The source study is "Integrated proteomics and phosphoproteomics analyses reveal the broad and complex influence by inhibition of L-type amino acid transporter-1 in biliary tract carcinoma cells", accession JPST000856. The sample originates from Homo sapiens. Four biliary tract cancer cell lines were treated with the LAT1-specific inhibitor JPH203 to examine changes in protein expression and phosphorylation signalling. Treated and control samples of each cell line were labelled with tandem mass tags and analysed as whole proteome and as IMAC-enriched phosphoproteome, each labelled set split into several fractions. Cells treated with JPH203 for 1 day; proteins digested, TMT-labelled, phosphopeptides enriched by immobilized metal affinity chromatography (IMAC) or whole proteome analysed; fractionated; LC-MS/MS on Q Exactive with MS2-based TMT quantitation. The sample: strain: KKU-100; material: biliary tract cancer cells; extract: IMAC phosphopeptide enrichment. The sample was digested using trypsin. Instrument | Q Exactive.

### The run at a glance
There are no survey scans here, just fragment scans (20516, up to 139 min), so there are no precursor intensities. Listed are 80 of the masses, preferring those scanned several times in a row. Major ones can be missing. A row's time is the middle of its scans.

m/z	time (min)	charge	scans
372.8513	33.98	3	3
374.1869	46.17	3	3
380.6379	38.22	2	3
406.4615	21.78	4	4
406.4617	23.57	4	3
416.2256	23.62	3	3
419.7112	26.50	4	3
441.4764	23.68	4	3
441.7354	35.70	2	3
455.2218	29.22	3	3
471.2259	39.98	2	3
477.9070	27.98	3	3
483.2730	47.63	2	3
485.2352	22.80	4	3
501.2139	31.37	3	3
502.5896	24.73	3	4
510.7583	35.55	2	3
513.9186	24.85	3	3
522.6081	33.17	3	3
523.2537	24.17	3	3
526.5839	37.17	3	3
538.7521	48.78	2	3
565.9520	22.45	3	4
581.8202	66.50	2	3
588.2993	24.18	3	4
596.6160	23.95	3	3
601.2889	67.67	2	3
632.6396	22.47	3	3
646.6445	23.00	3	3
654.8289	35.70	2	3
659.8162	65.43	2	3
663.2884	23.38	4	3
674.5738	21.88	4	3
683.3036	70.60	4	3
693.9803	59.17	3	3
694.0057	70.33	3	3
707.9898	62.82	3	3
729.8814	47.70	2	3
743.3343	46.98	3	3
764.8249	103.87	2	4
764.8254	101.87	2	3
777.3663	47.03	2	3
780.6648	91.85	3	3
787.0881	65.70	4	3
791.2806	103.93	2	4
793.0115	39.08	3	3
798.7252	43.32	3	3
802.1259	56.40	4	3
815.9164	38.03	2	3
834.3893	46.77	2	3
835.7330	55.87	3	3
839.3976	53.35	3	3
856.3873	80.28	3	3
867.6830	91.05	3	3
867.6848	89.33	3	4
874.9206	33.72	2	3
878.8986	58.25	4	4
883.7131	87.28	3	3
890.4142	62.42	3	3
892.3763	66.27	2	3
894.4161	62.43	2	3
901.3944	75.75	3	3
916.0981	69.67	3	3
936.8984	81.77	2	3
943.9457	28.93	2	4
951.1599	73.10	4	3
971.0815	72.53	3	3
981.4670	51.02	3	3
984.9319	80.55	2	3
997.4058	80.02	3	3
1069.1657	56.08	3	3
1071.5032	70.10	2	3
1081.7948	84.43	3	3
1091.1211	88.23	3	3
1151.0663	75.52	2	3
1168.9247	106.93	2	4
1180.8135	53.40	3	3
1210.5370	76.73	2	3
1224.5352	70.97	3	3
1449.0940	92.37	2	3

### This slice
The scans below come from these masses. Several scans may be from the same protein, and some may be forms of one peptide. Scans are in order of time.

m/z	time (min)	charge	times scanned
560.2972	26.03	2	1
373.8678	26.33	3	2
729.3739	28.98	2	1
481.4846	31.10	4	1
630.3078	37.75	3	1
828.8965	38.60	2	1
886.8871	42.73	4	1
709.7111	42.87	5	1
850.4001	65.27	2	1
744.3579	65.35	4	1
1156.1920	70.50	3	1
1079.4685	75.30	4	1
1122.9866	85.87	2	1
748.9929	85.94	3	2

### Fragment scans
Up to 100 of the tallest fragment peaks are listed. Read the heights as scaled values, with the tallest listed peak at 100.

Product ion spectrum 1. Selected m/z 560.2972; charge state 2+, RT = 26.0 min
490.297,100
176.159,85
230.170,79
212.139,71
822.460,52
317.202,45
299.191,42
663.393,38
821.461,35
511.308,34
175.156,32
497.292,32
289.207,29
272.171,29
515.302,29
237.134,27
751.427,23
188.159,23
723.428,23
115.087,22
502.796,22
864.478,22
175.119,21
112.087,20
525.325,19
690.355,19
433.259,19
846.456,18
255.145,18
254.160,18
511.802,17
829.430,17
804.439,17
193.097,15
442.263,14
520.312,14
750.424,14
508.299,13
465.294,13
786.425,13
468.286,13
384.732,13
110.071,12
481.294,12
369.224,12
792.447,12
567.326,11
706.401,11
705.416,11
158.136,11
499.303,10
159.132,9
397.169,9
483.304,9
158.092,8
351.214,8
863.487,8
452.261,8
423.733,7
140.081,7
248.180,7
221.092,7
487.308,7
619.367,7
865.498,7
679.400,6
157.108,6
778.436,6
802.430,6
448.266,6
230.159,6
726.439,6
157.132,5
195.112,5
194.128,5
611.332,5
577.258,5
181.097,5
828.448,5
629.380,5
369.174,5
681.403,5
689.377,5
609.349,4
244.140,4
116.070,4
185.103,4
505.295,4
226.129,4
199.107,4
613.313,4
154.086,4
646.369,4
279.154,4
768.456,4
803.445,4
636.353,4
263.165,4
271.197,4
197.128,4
Assigned peaks: 175.119 (y1 +R); 272.171 (y2 +P); 525.325 (y4 +PR); 263.165 (y4(2+)); 723.428 (y6 +PT); 397.169 (b1 +[TMT6plex]-S[Phospho]); 157.108 (y1-18); 158.092 (y1-17); 254.160 (y2-18); 255.145 (y2-17); 508.299 (y4-17); 609.349 (y5-17); 705.416 (y6-18); 706.401 (y6-17); 497.292 (b3-98); 577.258 (b3-18); 369.174 (a1); 511.308 (p-98(2+)); 112.087 (immonium R-17); 230.170 (cleaved tag)
Call: [TMT6plex]-S[Phospho]PTPRPR, 0.95

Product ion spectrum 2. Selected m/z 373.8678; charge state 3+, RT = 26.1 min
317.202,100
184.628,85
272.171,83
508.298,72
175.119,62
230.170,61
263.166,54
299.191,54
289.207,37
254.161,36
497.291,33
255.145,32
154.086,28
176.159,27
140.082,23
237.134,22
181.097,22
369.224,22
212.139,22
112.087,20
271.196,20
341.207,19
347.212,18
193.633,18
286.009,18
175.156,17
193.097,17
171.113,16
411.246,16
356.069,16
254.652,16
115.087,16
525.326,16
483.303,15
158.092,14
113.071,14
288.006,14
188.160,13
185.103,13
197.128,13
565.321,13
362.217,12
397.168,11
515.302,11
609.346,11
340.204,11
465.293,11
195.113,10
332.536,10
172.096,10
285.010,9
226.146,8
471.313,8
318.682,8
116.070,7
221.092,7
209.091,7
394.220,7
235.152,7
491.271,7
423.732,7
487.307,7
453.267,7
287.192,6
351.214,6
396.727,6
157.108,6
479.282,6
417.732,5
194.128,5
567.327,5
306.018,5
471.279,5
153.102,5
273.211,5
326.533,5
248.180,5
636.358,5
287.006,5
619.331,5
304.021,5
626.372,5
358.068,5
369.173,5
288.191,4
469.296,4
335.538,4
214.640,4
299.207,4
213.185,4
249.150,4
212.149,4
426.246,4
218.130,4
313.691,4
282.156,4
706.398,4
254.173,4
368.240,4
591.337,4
The same neutral mass as scan 1, at another charge and at about the same time. Recurring here: that scan's b1, y1, y2, y4 and y4(2+).
Assigned peaks: 175.119 (y1 +R); 272.171 (y2 +P); 214.640 (y3(2+) +R); 525.326 (y4 +P); 263.166 (y4(2+)); 626.372 (y5 +T); 313.691 (y5(2+)); 362.217 (y6(2+) +P); 397.168 (b1 +[TMT6plex]-S[Phospho]); 157.108 (y1-18); 158.092 (y1-17); 254.161 (y2-18); 255.145 (y2-17); 411.246 (y3-17); 508.298 (y4-17); 254.652 (y4-17(2+)); 609.346 (y5-17); 706.398 (y6-17); 497.291 (b3-98); 369.173 (a1); 341.207 (p-98(3+)); 351.214 (int. PRP); 112.087 (immonium R-17); 230.170 (cleaved tag)
Call: [TMT6plex]-S[Phospho]PTPRPR, 0.99

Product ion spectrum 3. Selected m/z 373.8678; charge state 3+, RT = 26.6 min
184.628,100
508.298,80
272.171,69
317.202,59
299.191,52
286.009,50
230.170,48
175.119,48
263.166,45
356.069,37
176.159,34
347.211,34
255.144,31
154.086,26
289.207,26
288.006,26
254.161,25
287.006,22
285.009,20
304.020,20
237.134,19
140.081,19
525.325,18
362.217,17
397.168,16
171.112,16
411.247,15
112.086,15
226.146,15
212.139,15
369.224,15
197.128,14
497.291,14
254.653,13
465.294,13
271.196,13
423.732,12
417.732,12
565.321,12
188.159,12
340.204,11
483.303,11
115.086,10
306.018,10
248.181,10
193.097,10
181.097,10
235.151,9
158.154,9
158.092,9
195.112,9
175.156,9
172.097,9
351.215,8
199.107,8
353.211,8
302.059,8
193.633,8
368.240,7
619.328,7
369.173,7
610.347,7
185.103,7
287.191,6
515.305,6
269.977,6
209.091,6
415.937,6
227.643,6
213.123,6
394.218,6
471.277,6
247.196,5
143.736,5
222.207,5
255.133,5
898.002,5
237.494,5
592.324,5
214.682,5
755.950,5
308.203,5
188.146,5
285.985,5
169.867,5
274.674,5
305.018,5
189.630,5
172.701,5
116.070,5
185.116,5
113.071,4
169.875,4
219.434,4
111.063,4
The same precursor as scan 2. A modification may sit on another residue here, which would move the fragments between the two sites. Shared peaks include scan 2's y1, y2, y4 and y4(2+).
Assigned peaks: 175.119 (y1 +R); 272.171 (y2 +P); 525.325 (y4 +PR); 263.166 (y4(2+)); 317.202 (b1 +[TMT6plex]-S); 158.092 (y1-17); 254.161 (y2-18); 255.144 (y2-17); 411.247 (y3-17); 508.298 (y4-17); 254.653 (y4-17(2+)); 353.211 (y6-98(2+)); 497.291 (b3-98); 289.207 (a1); 351.215 (int. PRP); 112.086 (immonium R-17); 230.170 (cleaved tag)
Call: [TMT6plex]-SPT[Phospho]PRPR, 0.75; [TMT6plex]-S[Phospho]PTPRPR, 0.20
These differ only in where the modification sits.

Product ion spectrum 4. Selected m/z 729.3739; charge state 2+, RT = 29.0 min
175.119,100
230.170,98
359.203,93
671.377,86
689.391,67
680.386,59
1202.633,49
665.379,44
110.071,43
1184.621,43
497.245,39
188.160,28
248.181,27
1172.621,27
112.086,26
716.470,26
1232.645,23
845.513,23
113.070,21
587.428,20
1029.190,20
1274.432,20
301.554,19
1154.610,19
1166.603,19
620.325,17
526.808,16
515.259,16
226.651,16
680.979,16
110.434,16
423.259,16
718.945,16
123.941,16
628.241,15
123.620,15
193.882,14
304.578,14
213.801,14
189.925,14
Assigned peaks: 175.119 (y1 +R); 359.203 (y3 +PS); 587.428 (b1 +[TMT6plex]-K[TMT6plex]); 716.470 (b2 +E); 845.513 (b3 +E); 515.259 (y5-98); 680.386 (p-98(2+)); 112.086 (immonium R-17); 230.170 (cleaved tag)
Call: [TMT6plex]-K[TMT6plex]EESS[Phospho]PSR, 0.85; [TMT6plex]-K[TMT6plex]EES[Phospho]SPSR, 0.10
These differ only in where the modification sits.

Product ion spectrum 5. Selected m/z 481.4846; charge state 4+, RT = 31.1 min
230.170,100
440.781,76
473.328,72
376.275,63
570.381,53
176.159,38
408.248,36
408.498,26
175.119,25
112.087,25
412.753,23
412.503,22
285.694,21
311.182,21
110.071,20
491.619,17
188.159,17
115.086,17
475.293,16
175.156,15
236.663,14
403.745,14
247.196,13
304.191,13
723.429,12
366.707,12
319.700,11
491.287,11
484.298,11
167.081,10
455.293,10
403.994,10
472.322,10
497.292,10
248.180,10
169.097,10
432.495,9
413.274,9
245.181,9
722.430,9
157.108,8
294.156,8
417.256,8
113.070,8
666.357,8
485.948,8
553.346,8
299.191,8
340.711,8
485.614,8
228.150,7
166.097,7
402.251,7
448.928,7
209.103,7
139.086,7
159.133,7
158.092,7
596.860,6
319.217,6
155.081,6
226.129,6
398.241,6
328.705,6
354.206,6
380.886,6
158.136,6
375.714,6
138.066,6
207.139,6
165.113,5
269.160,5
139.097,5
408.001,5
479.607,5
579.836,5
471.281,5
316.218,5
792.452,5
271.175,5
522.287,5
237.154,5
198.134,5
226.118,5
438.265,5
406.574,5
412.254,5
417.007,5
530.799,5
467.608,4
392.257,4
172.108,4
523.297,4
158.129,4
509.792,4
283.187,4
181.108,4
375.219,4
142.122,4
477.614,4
Assigned peaks: 376.275 (y1 +K[TMT6plex]); 473.328 (y2 +P); 570.381 (y3 +P); 285.694 (y3(2+)); 392.257 (y5(2+) +GR); 440.781 (y6(2+) +P); 475.293 (y7-98(2+)); 455.293 (b2-98); 228.150 (b2-98(2+)); 311.182 (int. PGR); 112.087 (immonium R-17); 230.170 (cleaved tag)
Call: [TMT6plex]-S[Phospho]RS[Phospho]RS[Phospho]PGRPPK[TMT6plex], 0.98

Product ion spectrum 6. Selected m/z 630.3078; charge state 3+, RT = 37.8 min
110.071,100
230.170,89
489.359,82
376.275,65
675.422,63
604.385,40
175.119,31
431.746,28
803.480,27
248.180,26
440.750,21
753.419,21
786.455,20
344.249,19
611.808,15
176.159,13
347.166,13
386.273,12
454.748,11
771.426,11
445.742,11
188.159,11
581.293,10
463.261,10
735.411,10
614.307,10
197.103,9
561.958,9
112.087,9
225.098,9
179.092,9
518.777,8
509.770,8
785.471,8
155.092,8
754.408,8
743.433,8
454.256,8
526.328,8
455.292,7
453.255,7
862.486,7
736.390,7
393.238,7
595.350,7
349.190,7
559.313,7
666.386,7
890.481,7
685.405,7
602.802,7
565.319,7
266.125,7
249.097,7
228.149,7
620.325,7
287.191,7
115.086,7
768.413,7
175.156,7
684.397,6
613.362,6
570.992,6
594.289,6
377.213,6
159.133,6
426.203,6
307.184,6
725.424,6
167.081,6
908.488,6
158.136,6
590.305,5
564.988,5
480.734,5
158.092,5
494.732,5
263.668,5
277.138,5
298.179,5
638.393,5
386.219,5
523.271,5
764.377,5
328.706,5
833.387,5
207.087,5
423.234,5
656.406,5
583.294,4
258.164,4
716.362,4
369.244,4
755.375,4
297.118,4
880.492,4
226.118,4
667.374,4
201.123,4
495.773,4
Assigned peaks: 376.275 (y1 +K[TMT6plex]); 489.359 (y2 +I); 604.385 (y3 +D); 675.422 (y4 +A); 803.480 (y5 +Q); 386.273 (b1 +[TMT6plex]-R); 277.138 (b2(2+) +S[Phospho]); 785.471 (y5-18); 786.455 (y5-17); 393.238 (y5-18(2+)); 455.292 (b2-98); 228.149 (b2-98(2+)); 526.328 (b3-98); 263.668 (b3-98(2+)); 613.362 (b4-98); 307.184 (b4-98(2+)); 347.166 (b4-18(2+)); 684.397 (b5-98); 426.203 (b6-98(2+)); 494.732 (b7-98(2+)); 266.125 (int. HQ); 110.071 (immonium H); 112.087 (immonium R-17); 230.170 (cleaved tag)
Call: [TMT6plex]-RS[Phospho]ASAS[Phospho]HQADIK[TMT6plex], 0.80; [TMT6plex]-RS[Phospho]AS[Phospho]ASHQADIK[TMT6plex], 0.15
These differ only in where the modification sits.

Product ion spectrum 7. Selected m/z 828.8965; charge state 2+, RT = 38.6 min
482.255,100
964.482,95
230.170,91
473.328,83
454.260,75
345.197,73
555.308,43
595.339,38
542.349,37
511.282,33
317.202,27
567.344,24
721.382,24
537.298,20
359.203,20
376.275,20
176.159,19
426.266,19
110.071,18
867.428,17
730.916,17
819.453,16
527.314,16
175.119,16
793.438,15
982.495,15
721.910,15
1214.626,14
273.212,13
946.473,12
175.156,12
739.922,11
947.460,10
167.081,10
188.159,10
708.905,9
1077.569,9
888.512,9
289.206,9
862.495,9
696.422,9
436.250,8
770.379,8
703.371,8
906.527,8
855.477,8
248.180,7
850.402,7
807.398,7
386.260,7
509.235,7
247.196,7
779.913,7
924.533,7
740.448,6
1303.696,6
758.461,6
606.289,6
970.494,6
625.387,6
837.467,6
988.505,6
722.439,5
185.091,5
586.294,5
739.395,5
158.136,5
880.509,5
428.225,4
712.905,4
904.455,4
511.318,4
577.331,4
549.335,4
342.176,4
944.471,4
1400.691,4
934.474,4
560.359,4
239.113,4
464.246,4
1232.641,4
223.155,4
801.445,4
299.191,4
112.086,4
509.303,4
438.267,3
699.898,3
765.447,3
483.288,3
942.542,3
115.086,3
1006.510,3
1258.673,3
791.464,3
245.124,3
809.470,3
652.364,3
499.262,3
Assigned peaks: 376.275 (y1 +K[TMT6plex]); 473.328 (y2 +P); 317.202 (b1 +[TMT6plex]-S); 454.260 (b2 +H); 555.308 (b3 +T); 652.364 (b4 +P); 509.235 (b7(2+) +S[Phospho]PT); 542.349 (y3-98); 740.448 (y5-98); 436.250 (b2-18); 537.298 (b3-18); 721.382 (b5-98); 289.206 (a1); 426.266 (a2); 527.314 (a3); 110.071 (immonium H); 230.170 (cleaved tag)
Call: [TMT6plex]-SHTPS[Phospho]PTS[Phospho]PK[TMT6plex], 0.40; [TMT6plex]-SHTPS[Phospho]PT[Phospho]SPK[TMT6plex], 0.30; [TMT6plex]-SHT[Phospho]PSPTS[Phospho]PK[TMT6plex], 0.05
These differ only in where the modification sits.

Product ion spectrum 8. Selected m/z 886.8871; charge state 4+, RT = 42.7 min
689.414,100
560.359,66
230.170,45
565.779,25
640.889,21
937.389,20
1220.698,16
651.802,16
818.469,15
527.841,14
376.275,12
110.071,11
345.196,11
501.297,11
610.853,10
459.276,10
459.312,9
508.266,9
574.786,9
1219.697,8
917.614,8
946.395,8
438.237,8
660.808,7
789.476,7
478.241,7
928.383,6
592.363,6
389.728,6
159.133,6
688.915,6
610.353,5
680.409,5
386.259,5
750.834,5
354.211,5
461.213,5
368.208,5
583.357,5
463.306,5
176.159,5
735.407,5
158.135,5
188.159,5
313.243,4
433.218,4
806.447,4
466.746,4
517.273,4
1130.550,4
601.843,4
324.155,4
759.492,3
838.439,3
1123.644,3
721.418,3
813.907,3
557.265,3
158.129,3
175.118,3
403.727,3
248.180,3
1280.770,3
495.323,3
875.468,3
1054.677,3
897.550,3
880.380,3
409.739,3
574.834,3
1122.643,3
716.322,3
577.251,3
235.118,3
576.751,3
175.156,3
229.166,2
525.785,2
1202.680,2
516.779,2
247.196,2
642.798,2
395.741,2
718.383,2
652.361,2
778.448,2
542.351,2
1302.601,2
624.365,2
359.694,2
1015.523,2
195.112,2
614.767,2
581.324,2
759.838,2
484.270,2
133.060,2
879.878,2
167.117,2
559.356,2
Assigned peaks: 376.275 (y1 +K[TMT6plex]); 463.306 (y2 +S); 560.359 (y3 +P); 917.614 (y4 +K[TMT6plex]); 459.312 (y4(2+)); 1054.677 (y5 +H); 527.841 (y5(2+)); 592.363 (y6(2+) +E); 1280.770 (y7 +P); 640.889 (y7(2+)); 689.414 (y8(2+) +P); 345.196 (b1 +[TMT6plex]-D); 501.297 (b2 +R); 735.407 (b4 +PH); 368.208 (b4(2+)); 806.447 (b5 +A); 403.727 (b5(2+)); 542.351 (y3-18); 583.357 (y6-18(2+)); 680.409 (y8-18(2+)); 484.270 (b2-17); 581.324 (b3-17); 718.383 (b4-17); 359.694 (b4-17(2+)); 875.468 (b6-98); 438.237 (b6-98(2+)); 466.746 (b7-98(2+)); 614.767 (b9-98(2+)); 778.448 (a5); 167.117 (int. PP-28); 195.112 (int. PP); 235.118 (int. PH); 324.155 (int. PPE); 461.213 (int. PPEH); 495.323 (int. HK[TMT6plex]); 624.365 (int. EHK[TMT6plex]); 721.418 (int. PEHK[TMT6plex]); 818.469 (int. PPEHK[TMT6plex]); 110.071 (immonium H); 230.170 (cleaved tag)
Call: [TMT6plex]-DRPHAS[Phospho]GT[Phospho]DGDES[Phospho]EEDPPEHK[TMT6plex]PSK[TMT6plex], 0.80

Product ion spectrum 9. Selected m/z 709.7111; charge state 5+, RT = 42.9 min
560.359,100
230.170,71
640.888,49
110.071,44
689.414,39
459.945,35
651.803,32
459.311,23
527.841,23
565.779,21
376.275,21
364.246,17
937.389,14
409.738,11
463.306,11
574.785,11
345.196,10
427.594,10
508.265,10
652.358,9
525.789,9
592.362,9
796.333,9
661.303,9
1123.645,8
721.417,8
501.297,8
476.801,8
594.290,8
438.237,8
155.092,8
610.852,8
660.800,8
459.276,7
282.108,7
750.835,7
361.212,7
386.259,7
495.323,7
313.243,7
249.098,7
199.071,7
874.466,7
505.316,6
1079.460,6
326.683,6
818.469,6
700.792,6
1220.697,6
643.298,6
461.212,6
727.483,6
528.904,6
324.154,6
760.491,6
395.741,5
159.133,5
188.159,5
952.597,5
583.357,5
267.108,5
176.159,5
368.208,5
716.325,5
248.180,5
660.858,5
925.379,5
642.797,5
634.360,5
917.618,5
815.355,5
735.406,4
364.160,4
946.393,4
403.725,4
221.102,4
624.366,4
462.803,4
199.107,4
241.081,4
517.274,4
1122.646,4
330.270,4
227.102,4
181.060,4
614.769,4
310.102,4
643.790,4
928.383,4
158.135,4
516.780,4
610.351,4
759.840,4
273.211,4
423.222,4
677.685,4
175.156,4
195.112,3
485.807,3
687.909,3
Assigned peaks: 376.275 (y1 +K[TMT6plex]); 463.306 (y2 +S); 560.359 (y3 +P); 917.618 (y4 +K[TMT6plex]); 459.311 (y4(2+)); 527.841 (y5(2+) +H); 592.362 (y6(2+) +E); 640.888 (y7(2+) +P); 427.594 (y7(3+)); 689.414 (y8(2+) +P); 459.945 (y8(3+)); 345.196 (b1 +[TMT6plex]-D); 501.297 (b2 +R); 735.406 (b4 +PH); 368.208 (b4(2+)); 403.725 (b5(2+) +A); 583.357 (y6-18(2+)); 438.237 (b6-98(2+)); 614.769 (b9-98(2+)); 700.792 (b11-98(2+)); 195.112 (int. PP); 199.107 (int. PE-28); 227.102 (int. PE); 249.098 (int. EH-18); 267.108 (int. EH); 324.154 (int. PPE); 364.160 (int. PEH); 461.212 (int. PPEH); 495.323 (int. HK[TMT6plex]); 624.366 (int. EHK[TMT6plex]); 721.417 (int. PEHK[TMT6plex]); 818.469 (int. PPEHK[TMT6plex]); 110.071 (immonium H); 230.170 (cleaved tag)
Call: [TMT6plex]-DRPHAS[Phospho]GT[Phospho]DGDES[Phospho]EEDPPEHK[TMT6plex]PSK[TMT6plex], 0.95

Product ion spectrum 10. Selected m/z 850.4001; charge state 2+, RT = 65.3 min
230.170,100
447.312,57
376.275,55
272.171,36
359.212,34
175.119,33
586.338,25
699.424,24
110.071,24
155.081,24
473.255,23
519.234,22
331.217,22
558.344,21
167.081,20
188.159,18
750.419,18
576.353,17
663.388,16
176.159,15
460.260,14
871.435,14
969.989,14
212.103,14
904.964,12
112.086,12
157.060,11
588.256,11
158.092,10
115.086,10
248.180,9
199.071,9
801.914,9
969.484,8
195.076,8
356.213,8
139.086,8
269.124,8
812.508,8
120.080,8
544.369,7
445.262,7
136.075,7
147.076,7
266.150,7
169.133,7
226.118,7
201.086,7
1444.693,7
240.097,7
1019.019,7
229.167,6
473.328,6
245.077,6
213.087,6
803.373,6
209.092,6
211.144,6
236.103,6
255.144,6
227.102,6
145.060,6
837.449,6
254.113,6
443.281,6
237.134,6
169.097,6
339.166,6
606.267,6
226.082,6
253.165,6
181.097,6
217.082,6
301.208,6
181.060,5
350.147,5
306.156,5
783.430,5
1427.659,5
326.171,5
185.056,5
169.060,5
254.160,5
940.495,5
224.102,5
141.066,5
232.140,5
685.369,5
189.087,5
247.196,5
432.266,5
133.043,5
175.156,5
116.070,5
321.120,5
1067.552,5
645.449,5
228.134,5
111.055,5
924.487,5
Assigned peaks: 175.119 (y1 +R); 519.234 (y4 +PSC[Carbamidomethyl]); 359.212 (b1 +[TMT6plex]-E); 473.255 (b2 +N); 586.338 (b3 +L); 699.424 (b4 +L); 812.508 (b5 +L); 158.092 (y1-17); 588.256 (y5-98); 331.217 (a1); 445.262 (a2); 558.344 (a3); 112.086 (immonium R-17); 133.043 (immonium C(cam)); 230.170 (cleaved tag)
Call: [TMT6plex]-ENLLLSDS[Phospho]PSC[Carbamidomethyl]R, 0.55; [TMT6plex]-ENLLLS[Phospho]DSPSC[Carbamidomethyl]R, 0.40
These differ only in where the modification sits.

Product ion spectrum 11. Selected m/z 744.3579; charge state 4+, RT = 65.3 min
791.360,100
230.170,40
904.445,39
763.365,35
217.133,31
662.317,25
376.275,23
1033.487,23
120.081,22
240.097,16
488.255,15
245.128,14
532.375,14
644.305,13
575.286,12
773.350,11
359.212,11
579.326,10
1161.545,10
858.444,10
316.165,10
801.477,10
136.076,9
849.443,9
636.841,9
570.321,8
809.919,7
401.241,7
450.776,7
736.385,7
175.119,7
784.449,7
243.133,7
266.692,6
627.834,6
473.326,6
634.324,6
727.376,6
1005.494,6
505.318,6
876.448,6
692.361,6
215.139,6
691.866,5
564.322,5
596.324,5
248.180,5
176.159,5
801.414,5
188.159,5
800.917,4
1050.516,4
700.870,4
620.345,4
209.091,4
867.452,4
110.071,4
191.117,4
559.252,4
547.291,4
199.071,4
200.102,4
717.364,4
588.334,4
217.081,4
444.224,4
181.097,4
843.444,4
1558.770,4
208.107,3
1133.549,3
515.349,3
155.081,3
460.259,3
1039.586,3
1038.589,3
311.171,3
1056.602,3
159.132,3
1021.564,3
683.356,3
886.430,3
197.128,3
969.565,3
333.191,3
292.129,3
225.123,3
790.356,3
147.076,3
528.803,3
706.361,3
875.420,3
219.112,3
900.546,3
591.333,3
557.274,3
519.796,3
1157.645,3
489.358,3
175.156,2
Assigned peaks: 376.275 (y1 +K[TMT6plex]); 532.375 (y2 +R); 266.692 (y2(2+)); 801.477 (y5 +GPD); 401.241 (y5(2+)); 900.546 (y6 +V); 450.776 (y6(2+)); 359.212 (b1 +[TMT6plex]-E); 488.255 (b2 +E); 575.286 (b3 +S); 662.317 (b4 +S); 791.360 (b5 +E); 904.445 (b6 +L); 1033.487 (b7 +E); 1161.545 (b8 +Q); 515.349 (y2-17); 784.449 (y5-17); 969.565 (y7-98); 1050.516 (y7-17); 1056.602 (y8-98); 528.803 (y8-98(2+)); 1157.645 (y9-98); 579.326 (y9-98(2+)); 636.841 (y10-98(2+)); 700.870 (y11-98(2+)); 736.385 (y12-98(2+)); 809.919 (y13-98(2+)); 858.444 (y14-98(2+)); 557.274 (b3-18); 644.305 (b4-18); 773.350 (b5-18); 886.430 (b6-18); 460.259 (a2); 547.291 (a3); 634.324 (a4); 763.365 (a5); 876.448 (a6); 1005.494 (a7); 1133.549 (a8); 155.081 (int. GP); 191.117 (int. FA-28); 199.071 (int. ES-18); 200.102 (int. AQ); 215.139 (int. EL-28); 217.081 (int. ES); 217.133 (int. PF-28); 219.112 (int. FA); 225.123 (int. EL-18); 243.133 (int. EL); 245.128 (int. PF); 316.165 (int. PFA); 444.224 (int. QPFA); 559.252 (int. PFAQD); 120.081 (immonium F); 230.170 (cleaved tag)
Call: [TMT6plex]-EESSELEQPFAQDTSS[Phospho]VGPDRK[TMT6plex], 0.70; [TMT6plex]-EESSELEQPFAQDTS[Phospho]SVGPDRK[TMT6plex], 0.30
These differ only in where the modification sits.

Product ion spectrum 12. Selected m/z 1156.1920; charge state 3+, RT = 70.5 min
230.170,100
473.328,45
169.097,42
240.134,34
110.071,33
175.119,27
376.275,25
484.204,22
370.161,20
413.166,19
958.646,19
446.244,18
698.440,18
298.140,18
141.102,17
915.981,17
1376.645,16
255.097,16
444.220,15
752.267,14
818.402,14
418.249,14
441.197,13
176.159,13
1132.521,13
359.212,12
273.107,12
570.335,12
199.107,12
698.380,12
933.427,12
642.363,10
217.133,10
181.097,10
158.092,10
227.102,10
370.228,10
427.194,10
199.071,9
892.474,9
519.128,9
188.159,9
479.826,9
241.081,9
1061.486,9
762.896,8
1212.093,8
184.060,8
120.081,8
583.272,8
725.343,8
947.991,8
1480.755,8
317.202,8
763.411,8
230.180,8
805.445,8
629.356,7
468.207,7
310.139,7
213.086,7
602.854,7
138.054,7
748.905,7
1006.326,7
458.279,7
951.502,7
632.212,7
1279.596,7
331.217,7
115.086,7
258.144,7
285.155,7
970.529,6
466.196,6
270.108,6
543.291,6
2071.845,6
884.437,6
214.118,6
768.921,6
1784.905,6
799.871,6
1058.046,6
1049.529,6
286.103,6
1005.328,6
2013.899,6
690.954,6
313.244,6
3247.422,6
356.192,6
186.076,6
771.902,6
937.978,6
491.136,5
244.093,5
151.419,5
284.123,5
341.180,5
Assigned peaks: 175.119 (y1 +R); 444.220 (y4 +GPD); 818.402 (y8); 933.427 (y9 +D); 1061.486 (y10 +Q); 1132.521 (y11 +A); 1279.596 (y12 +F); 1376.645 (y13 +P); 317.202 (b1 +[TMT6plex]-S); 446.244 (b2 +E); 543.291 (b3 +P); 642.363 (b4 +V); 629.356 (b7(2+) +K[TMT6plex]EE); 158.092 (y1-17); 427.194 (y4-17); 418.249 (a2); 120.081 (immonium F); 230.170 (cleaved tag)
Call: [TMT6plex]-SEPVK[TMT6plex]EES[Phospho]S[Phospho]ELEQPFAQDTSSVGPDR, 0.99

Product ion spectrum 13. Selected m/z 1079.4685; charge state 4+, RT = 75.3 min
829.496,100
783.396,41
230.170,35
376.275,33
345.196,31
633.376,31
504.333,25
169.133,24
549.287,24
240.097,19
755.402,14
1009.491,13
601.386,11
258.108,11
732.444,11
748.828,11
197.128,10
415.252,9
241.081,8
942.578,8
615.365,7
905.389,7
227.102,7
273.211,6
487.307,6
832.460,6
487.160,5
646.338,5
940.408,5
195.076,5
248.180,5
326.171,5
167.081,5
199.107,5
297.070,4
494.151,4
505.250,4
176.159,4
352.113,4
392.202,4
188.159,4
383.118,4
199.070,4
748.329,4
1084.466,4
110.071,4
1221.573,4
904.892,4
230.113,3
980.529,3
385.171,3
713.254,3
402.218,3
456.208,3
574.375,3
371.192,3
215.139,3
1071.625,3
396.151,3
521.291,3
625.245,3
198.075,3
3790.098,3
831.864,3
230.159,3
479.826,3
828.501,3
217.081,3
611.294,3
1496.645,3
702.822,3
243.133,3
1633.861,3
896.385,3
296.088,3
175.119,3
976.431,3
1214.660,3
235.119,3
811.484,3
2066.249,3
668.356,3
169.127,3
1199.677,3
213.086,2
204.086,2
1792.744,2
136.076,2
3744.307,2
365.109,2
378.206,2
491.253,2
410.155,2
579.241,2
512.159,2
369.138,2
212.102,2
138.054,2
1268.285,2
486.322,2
Assigned peaks: no ion series assigned
Call: no peptide assigned

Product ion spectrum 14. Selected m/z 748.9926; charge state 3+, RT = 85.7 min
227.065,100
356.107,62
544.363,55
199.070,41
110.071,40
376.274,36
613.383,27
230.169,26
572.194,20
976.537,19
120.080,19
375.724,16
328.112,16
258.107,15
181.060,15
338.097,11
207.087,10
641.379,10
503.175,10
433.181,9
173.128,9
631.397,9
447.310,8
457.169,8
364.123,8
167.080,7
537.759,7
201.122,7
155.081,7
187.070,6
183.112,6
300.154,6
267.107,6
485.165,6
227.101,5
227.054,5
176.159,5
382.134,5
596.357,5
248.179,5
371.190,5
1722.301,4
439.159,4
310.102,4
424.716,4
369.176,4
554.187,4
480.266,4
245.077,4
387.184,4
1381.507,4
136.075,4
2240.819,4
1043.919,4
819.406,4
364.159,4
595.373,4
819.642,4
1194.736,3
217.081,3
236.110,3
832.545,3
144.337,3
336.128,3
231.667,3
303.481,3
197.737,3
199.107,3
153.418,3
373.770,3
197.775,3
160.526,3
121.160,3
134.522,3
Assigned peaks: 376.274 (y1 +K[TMT6plex]); 447.310 (y2 +A); 544.363 (y3 +P); 424.716 (y5(2+) +HS[Phospho]); 537.759 (y7(2+) +PE); 613.383 (y4-98); 375.724 (y5-98(2+)); 976.537 (y7-98); 227.065 (b2-98); 356.107 (b3-98); 503.175 (b4-98); 173.128 (int. SL-28); 183.112 (int. SL-18); 187.070 (int. AD); 199.107 (int. PE-28); 201.122 (int. SL); 217.081 (int. DE-28); 227.101 (int. PE); 245.077 (int. DE); 258.107 (int. ADA); 267.107 (int. EH); 300.154 (int. LAD); 364.159 (int. PEH); 371.190 (int. LADA); 387.184 (int. SLAD); 110.071 (immonium H); 120.080 (immonium F); 230.169 (cleaved tag)
Call: [Acetyl]-S[Phospho]DEFSLADALPEHS[Phospho]PAK[TMT6plex], 0.90; [Acetyl]-SDEFS[Phospho]LADALPEHS[Phospho]PAK[TMT6plex], 0.05
These differ only in where the modification sits.

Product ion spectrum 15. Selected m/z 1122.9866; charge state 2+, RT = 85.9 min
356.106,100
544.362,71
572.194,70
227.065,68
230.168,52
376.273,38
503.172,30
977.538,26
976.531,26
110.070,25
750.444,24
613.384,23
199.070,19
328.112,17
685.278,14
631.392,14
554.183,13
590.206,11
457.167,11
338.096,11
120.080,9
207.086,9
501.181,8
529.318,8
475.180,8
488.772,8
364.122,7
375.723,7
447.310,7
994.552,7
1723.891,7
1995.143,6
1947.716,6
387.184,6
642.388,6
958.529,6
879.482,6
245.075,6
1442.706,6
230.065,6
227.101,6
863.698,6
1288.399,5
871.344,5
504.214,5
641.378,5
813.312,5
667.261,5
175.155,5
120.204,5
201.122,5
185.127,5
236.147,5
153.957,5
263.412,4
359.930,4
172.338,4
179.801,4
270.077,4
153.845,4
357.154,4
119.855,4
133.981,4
The same neutral mass as scan 14, at another charge and at about the same time. Shared peaks include scan 14's y1, y2 and y3.
Assigned peaks: 376.273 (y1 +K[TMT6plex]); 447.310 (y2 +A); 544.362 (y3 +P); 613.384 (y4-98); 750.444 (y5-98); 879.482 (y6-98); 976.531 (y7-98); 227.065 (b2-98); 356.106 (b3-98); 503.172 (b4-98); 590.206 (b5-98); 185.127 (int. LA); 201.122 (int. SL); 227.101 (int. PE); 245.075 (int. DE); 387.184 (int. SLAD); 110.070 (immonium H); 120.080 (immonium F); 230.168 (cleaved tag); 977.538 (y7-98 iso1)
Call: [Acetyl]-S[Phospho]DEFSLADALPEHS[Phospho]PAK[TMT6plex], 0.98

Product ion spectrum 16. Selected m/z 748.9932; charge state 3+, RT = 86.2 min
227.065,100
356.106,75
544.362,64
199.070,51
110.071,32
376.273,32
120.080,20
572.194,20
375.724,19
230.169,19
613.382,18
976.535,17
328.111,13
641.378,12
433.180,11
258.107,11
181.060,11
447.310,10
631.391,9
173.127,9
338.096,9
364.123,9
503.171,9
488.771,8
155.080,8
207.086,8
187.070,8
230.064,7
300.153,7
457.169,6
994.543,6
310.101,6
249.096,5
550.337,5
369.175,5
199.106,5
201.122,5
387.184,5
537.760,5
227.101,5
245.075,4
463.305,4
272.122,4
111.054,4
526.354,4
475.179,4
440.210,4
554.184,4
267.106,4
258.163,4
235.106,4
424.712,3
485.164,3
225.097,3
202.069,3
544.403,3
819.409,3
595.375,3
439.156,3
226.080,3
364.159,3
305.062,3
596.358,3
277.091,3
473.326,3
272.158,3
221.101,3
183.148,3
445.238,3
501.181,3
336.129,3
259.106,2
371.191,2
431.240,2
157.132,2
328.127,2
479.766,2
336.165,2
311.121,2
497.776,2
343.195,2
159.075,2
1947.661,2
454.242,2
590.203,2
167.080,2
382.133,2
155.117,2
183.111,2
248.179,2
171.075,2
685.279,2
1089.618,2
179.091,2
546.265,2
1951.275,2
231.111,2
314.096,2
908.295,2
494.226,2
The same neutral mass as scan 15, at another charge and at about the same time. The peaks in common include scan 15's y1, y2 and y3.
Assigned peaks: 376.273 (y1 +K[TMT6plex]); 447.310 (y2 +A); 544.362 (y3 +P); 424.712 (y5(2+) +HS[Phospho]); 537.760 (y7(2+) +PE); 526.354 (y3-18); 613.382 (y4-98); 375.724 (y5-98(2+)); 976.535 (y7-98); 488.771 (y7-98(2+)); 1089.618 (y8-98); 227.065 (b2-98); 356.106 (b3-98); 503.171 (b4-98); 590.203 (b5-98); 159.075 (int. AD-28); 173.127 (int. SL-28); 183.111 (int. SL-18); 187.070 (int. AD); 199.106 (int. PE-28); 201.122 (int. SL); 227.101 (int. PE); 235.106 (int. FS); 245.075 (int. DE); 249.096 (int. EH-18); 258.107 (int. ADA); 267.106 (int. EH); 272.158 (int. SLA); 300.153 (int. LAD); 305.062 (int. HS[Phospho]); 364.159 (int. PEH); 371.191 (int. LADA); 387.184 (int. SLAD); 110.071 (immonium H); 120.080 (immonium F); 230.169 (cleaved tag)
Call: [Acetyl]-S[Phospho]DEFSLADALPEHS[Phospho]PAK[TMT6plex], 0.90; [Acetyl]-SDEFS[Phospho]LADALPEHS[Phospho]PAK[TMT6plex], 0.05
These differ only in where the modification sits.

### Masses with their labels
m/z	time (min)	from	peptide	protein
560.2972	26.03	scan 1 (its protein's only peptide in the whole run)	[TMT6plex]-S[Phospho]PTPRPR	PARVB (rests on one peptide)
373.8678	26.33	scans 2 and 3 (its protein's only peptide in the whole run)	[TMT6plex]-S[Phospho]PTPRPR	PARVB (rests on one peptide)
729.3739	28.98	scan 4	[TMT6plex]-K[TMT6plex]EESS[Phospho]PSR (site uncertain)	CAP2
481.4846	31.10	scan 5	[TMT6plex]-S[Phospho]RS[Phospho]RS[Phospho]PGRPPK[TMT6plex]	LBR
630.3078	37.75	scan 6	[TMT6plex]-RS[Phospho]ASAS[Phospho]HQADIK[TMT6plex] (site uncertain)	LBR
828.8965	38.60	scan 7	[TMT6plex]-SHTPS[Phospho]PTS[Phospho]PK[TMT6plex] (only a guess)	CAP2, if the peptide is right
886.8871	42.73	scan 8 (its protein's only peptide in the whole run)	[TMT6plex]-DRPHAS[Phospho]GT[Phospho]DGDES[Phospho]EEDPPEHK[TMT6plex]PSK[TMT6plex] (uncertain)	TGS1, if the peptide is right (rests on one peptide)
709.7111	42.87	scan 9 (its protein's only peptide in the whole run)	[TMT6plex]-DRPHAS[Phospho]GT[Phospho]DGDES[Phospho]EEDPPEHK[TMT6plex]PSK[TMT6plex]	TGS1 (rests on one peptide)
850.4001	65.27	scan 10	[TMT6plex]-ENLLLSDS[Phospho]PSC[Carbamidomethyl]R (site uncertain)	ROCK2
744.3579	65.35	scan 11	[TMT6plex]-EESSELEQPFAQDTSS[Phospho]VGPDRK[TMT6plex] (site uncertain)	SAFB (or a close relative)
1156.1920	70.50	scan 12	[TMT6plex]-SEPVK[TMT6plex]EES[Phospho]S[Phospho]ELEQPFAQDTSSVGPDR	SAFB (or a close relative)
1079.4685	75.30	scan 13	unknown	-
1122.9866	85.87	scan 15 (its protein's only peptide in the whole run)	[Acetyl]-S[Phospho]DEFSLADALPEHS[Phospho]PAK[TMT6plex]	MAPK1IP1L (rests on one peptide)
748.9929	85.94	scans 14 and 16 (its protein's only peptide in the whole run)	[Acetyl]-S[Phospho]DEFSLADALPEHS[Phospho]PAK[TMT6plex] (site uncertain)	MAPK1IP1L (rests on one peptide)

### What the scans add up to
- Scans 5 and 6: 2 peptides of Delta(14)-sterol reductase LBR (LBR, Q14739). These scans cover residues 82-92 and 96-107 of its 615 residues.
- Scans 11 and 12: 2 peptides of Scaffold attachment factor B1 (SAFB, Q15424). These scans cover residues 227-253 of its 915 residues. Each could also come from a close relative.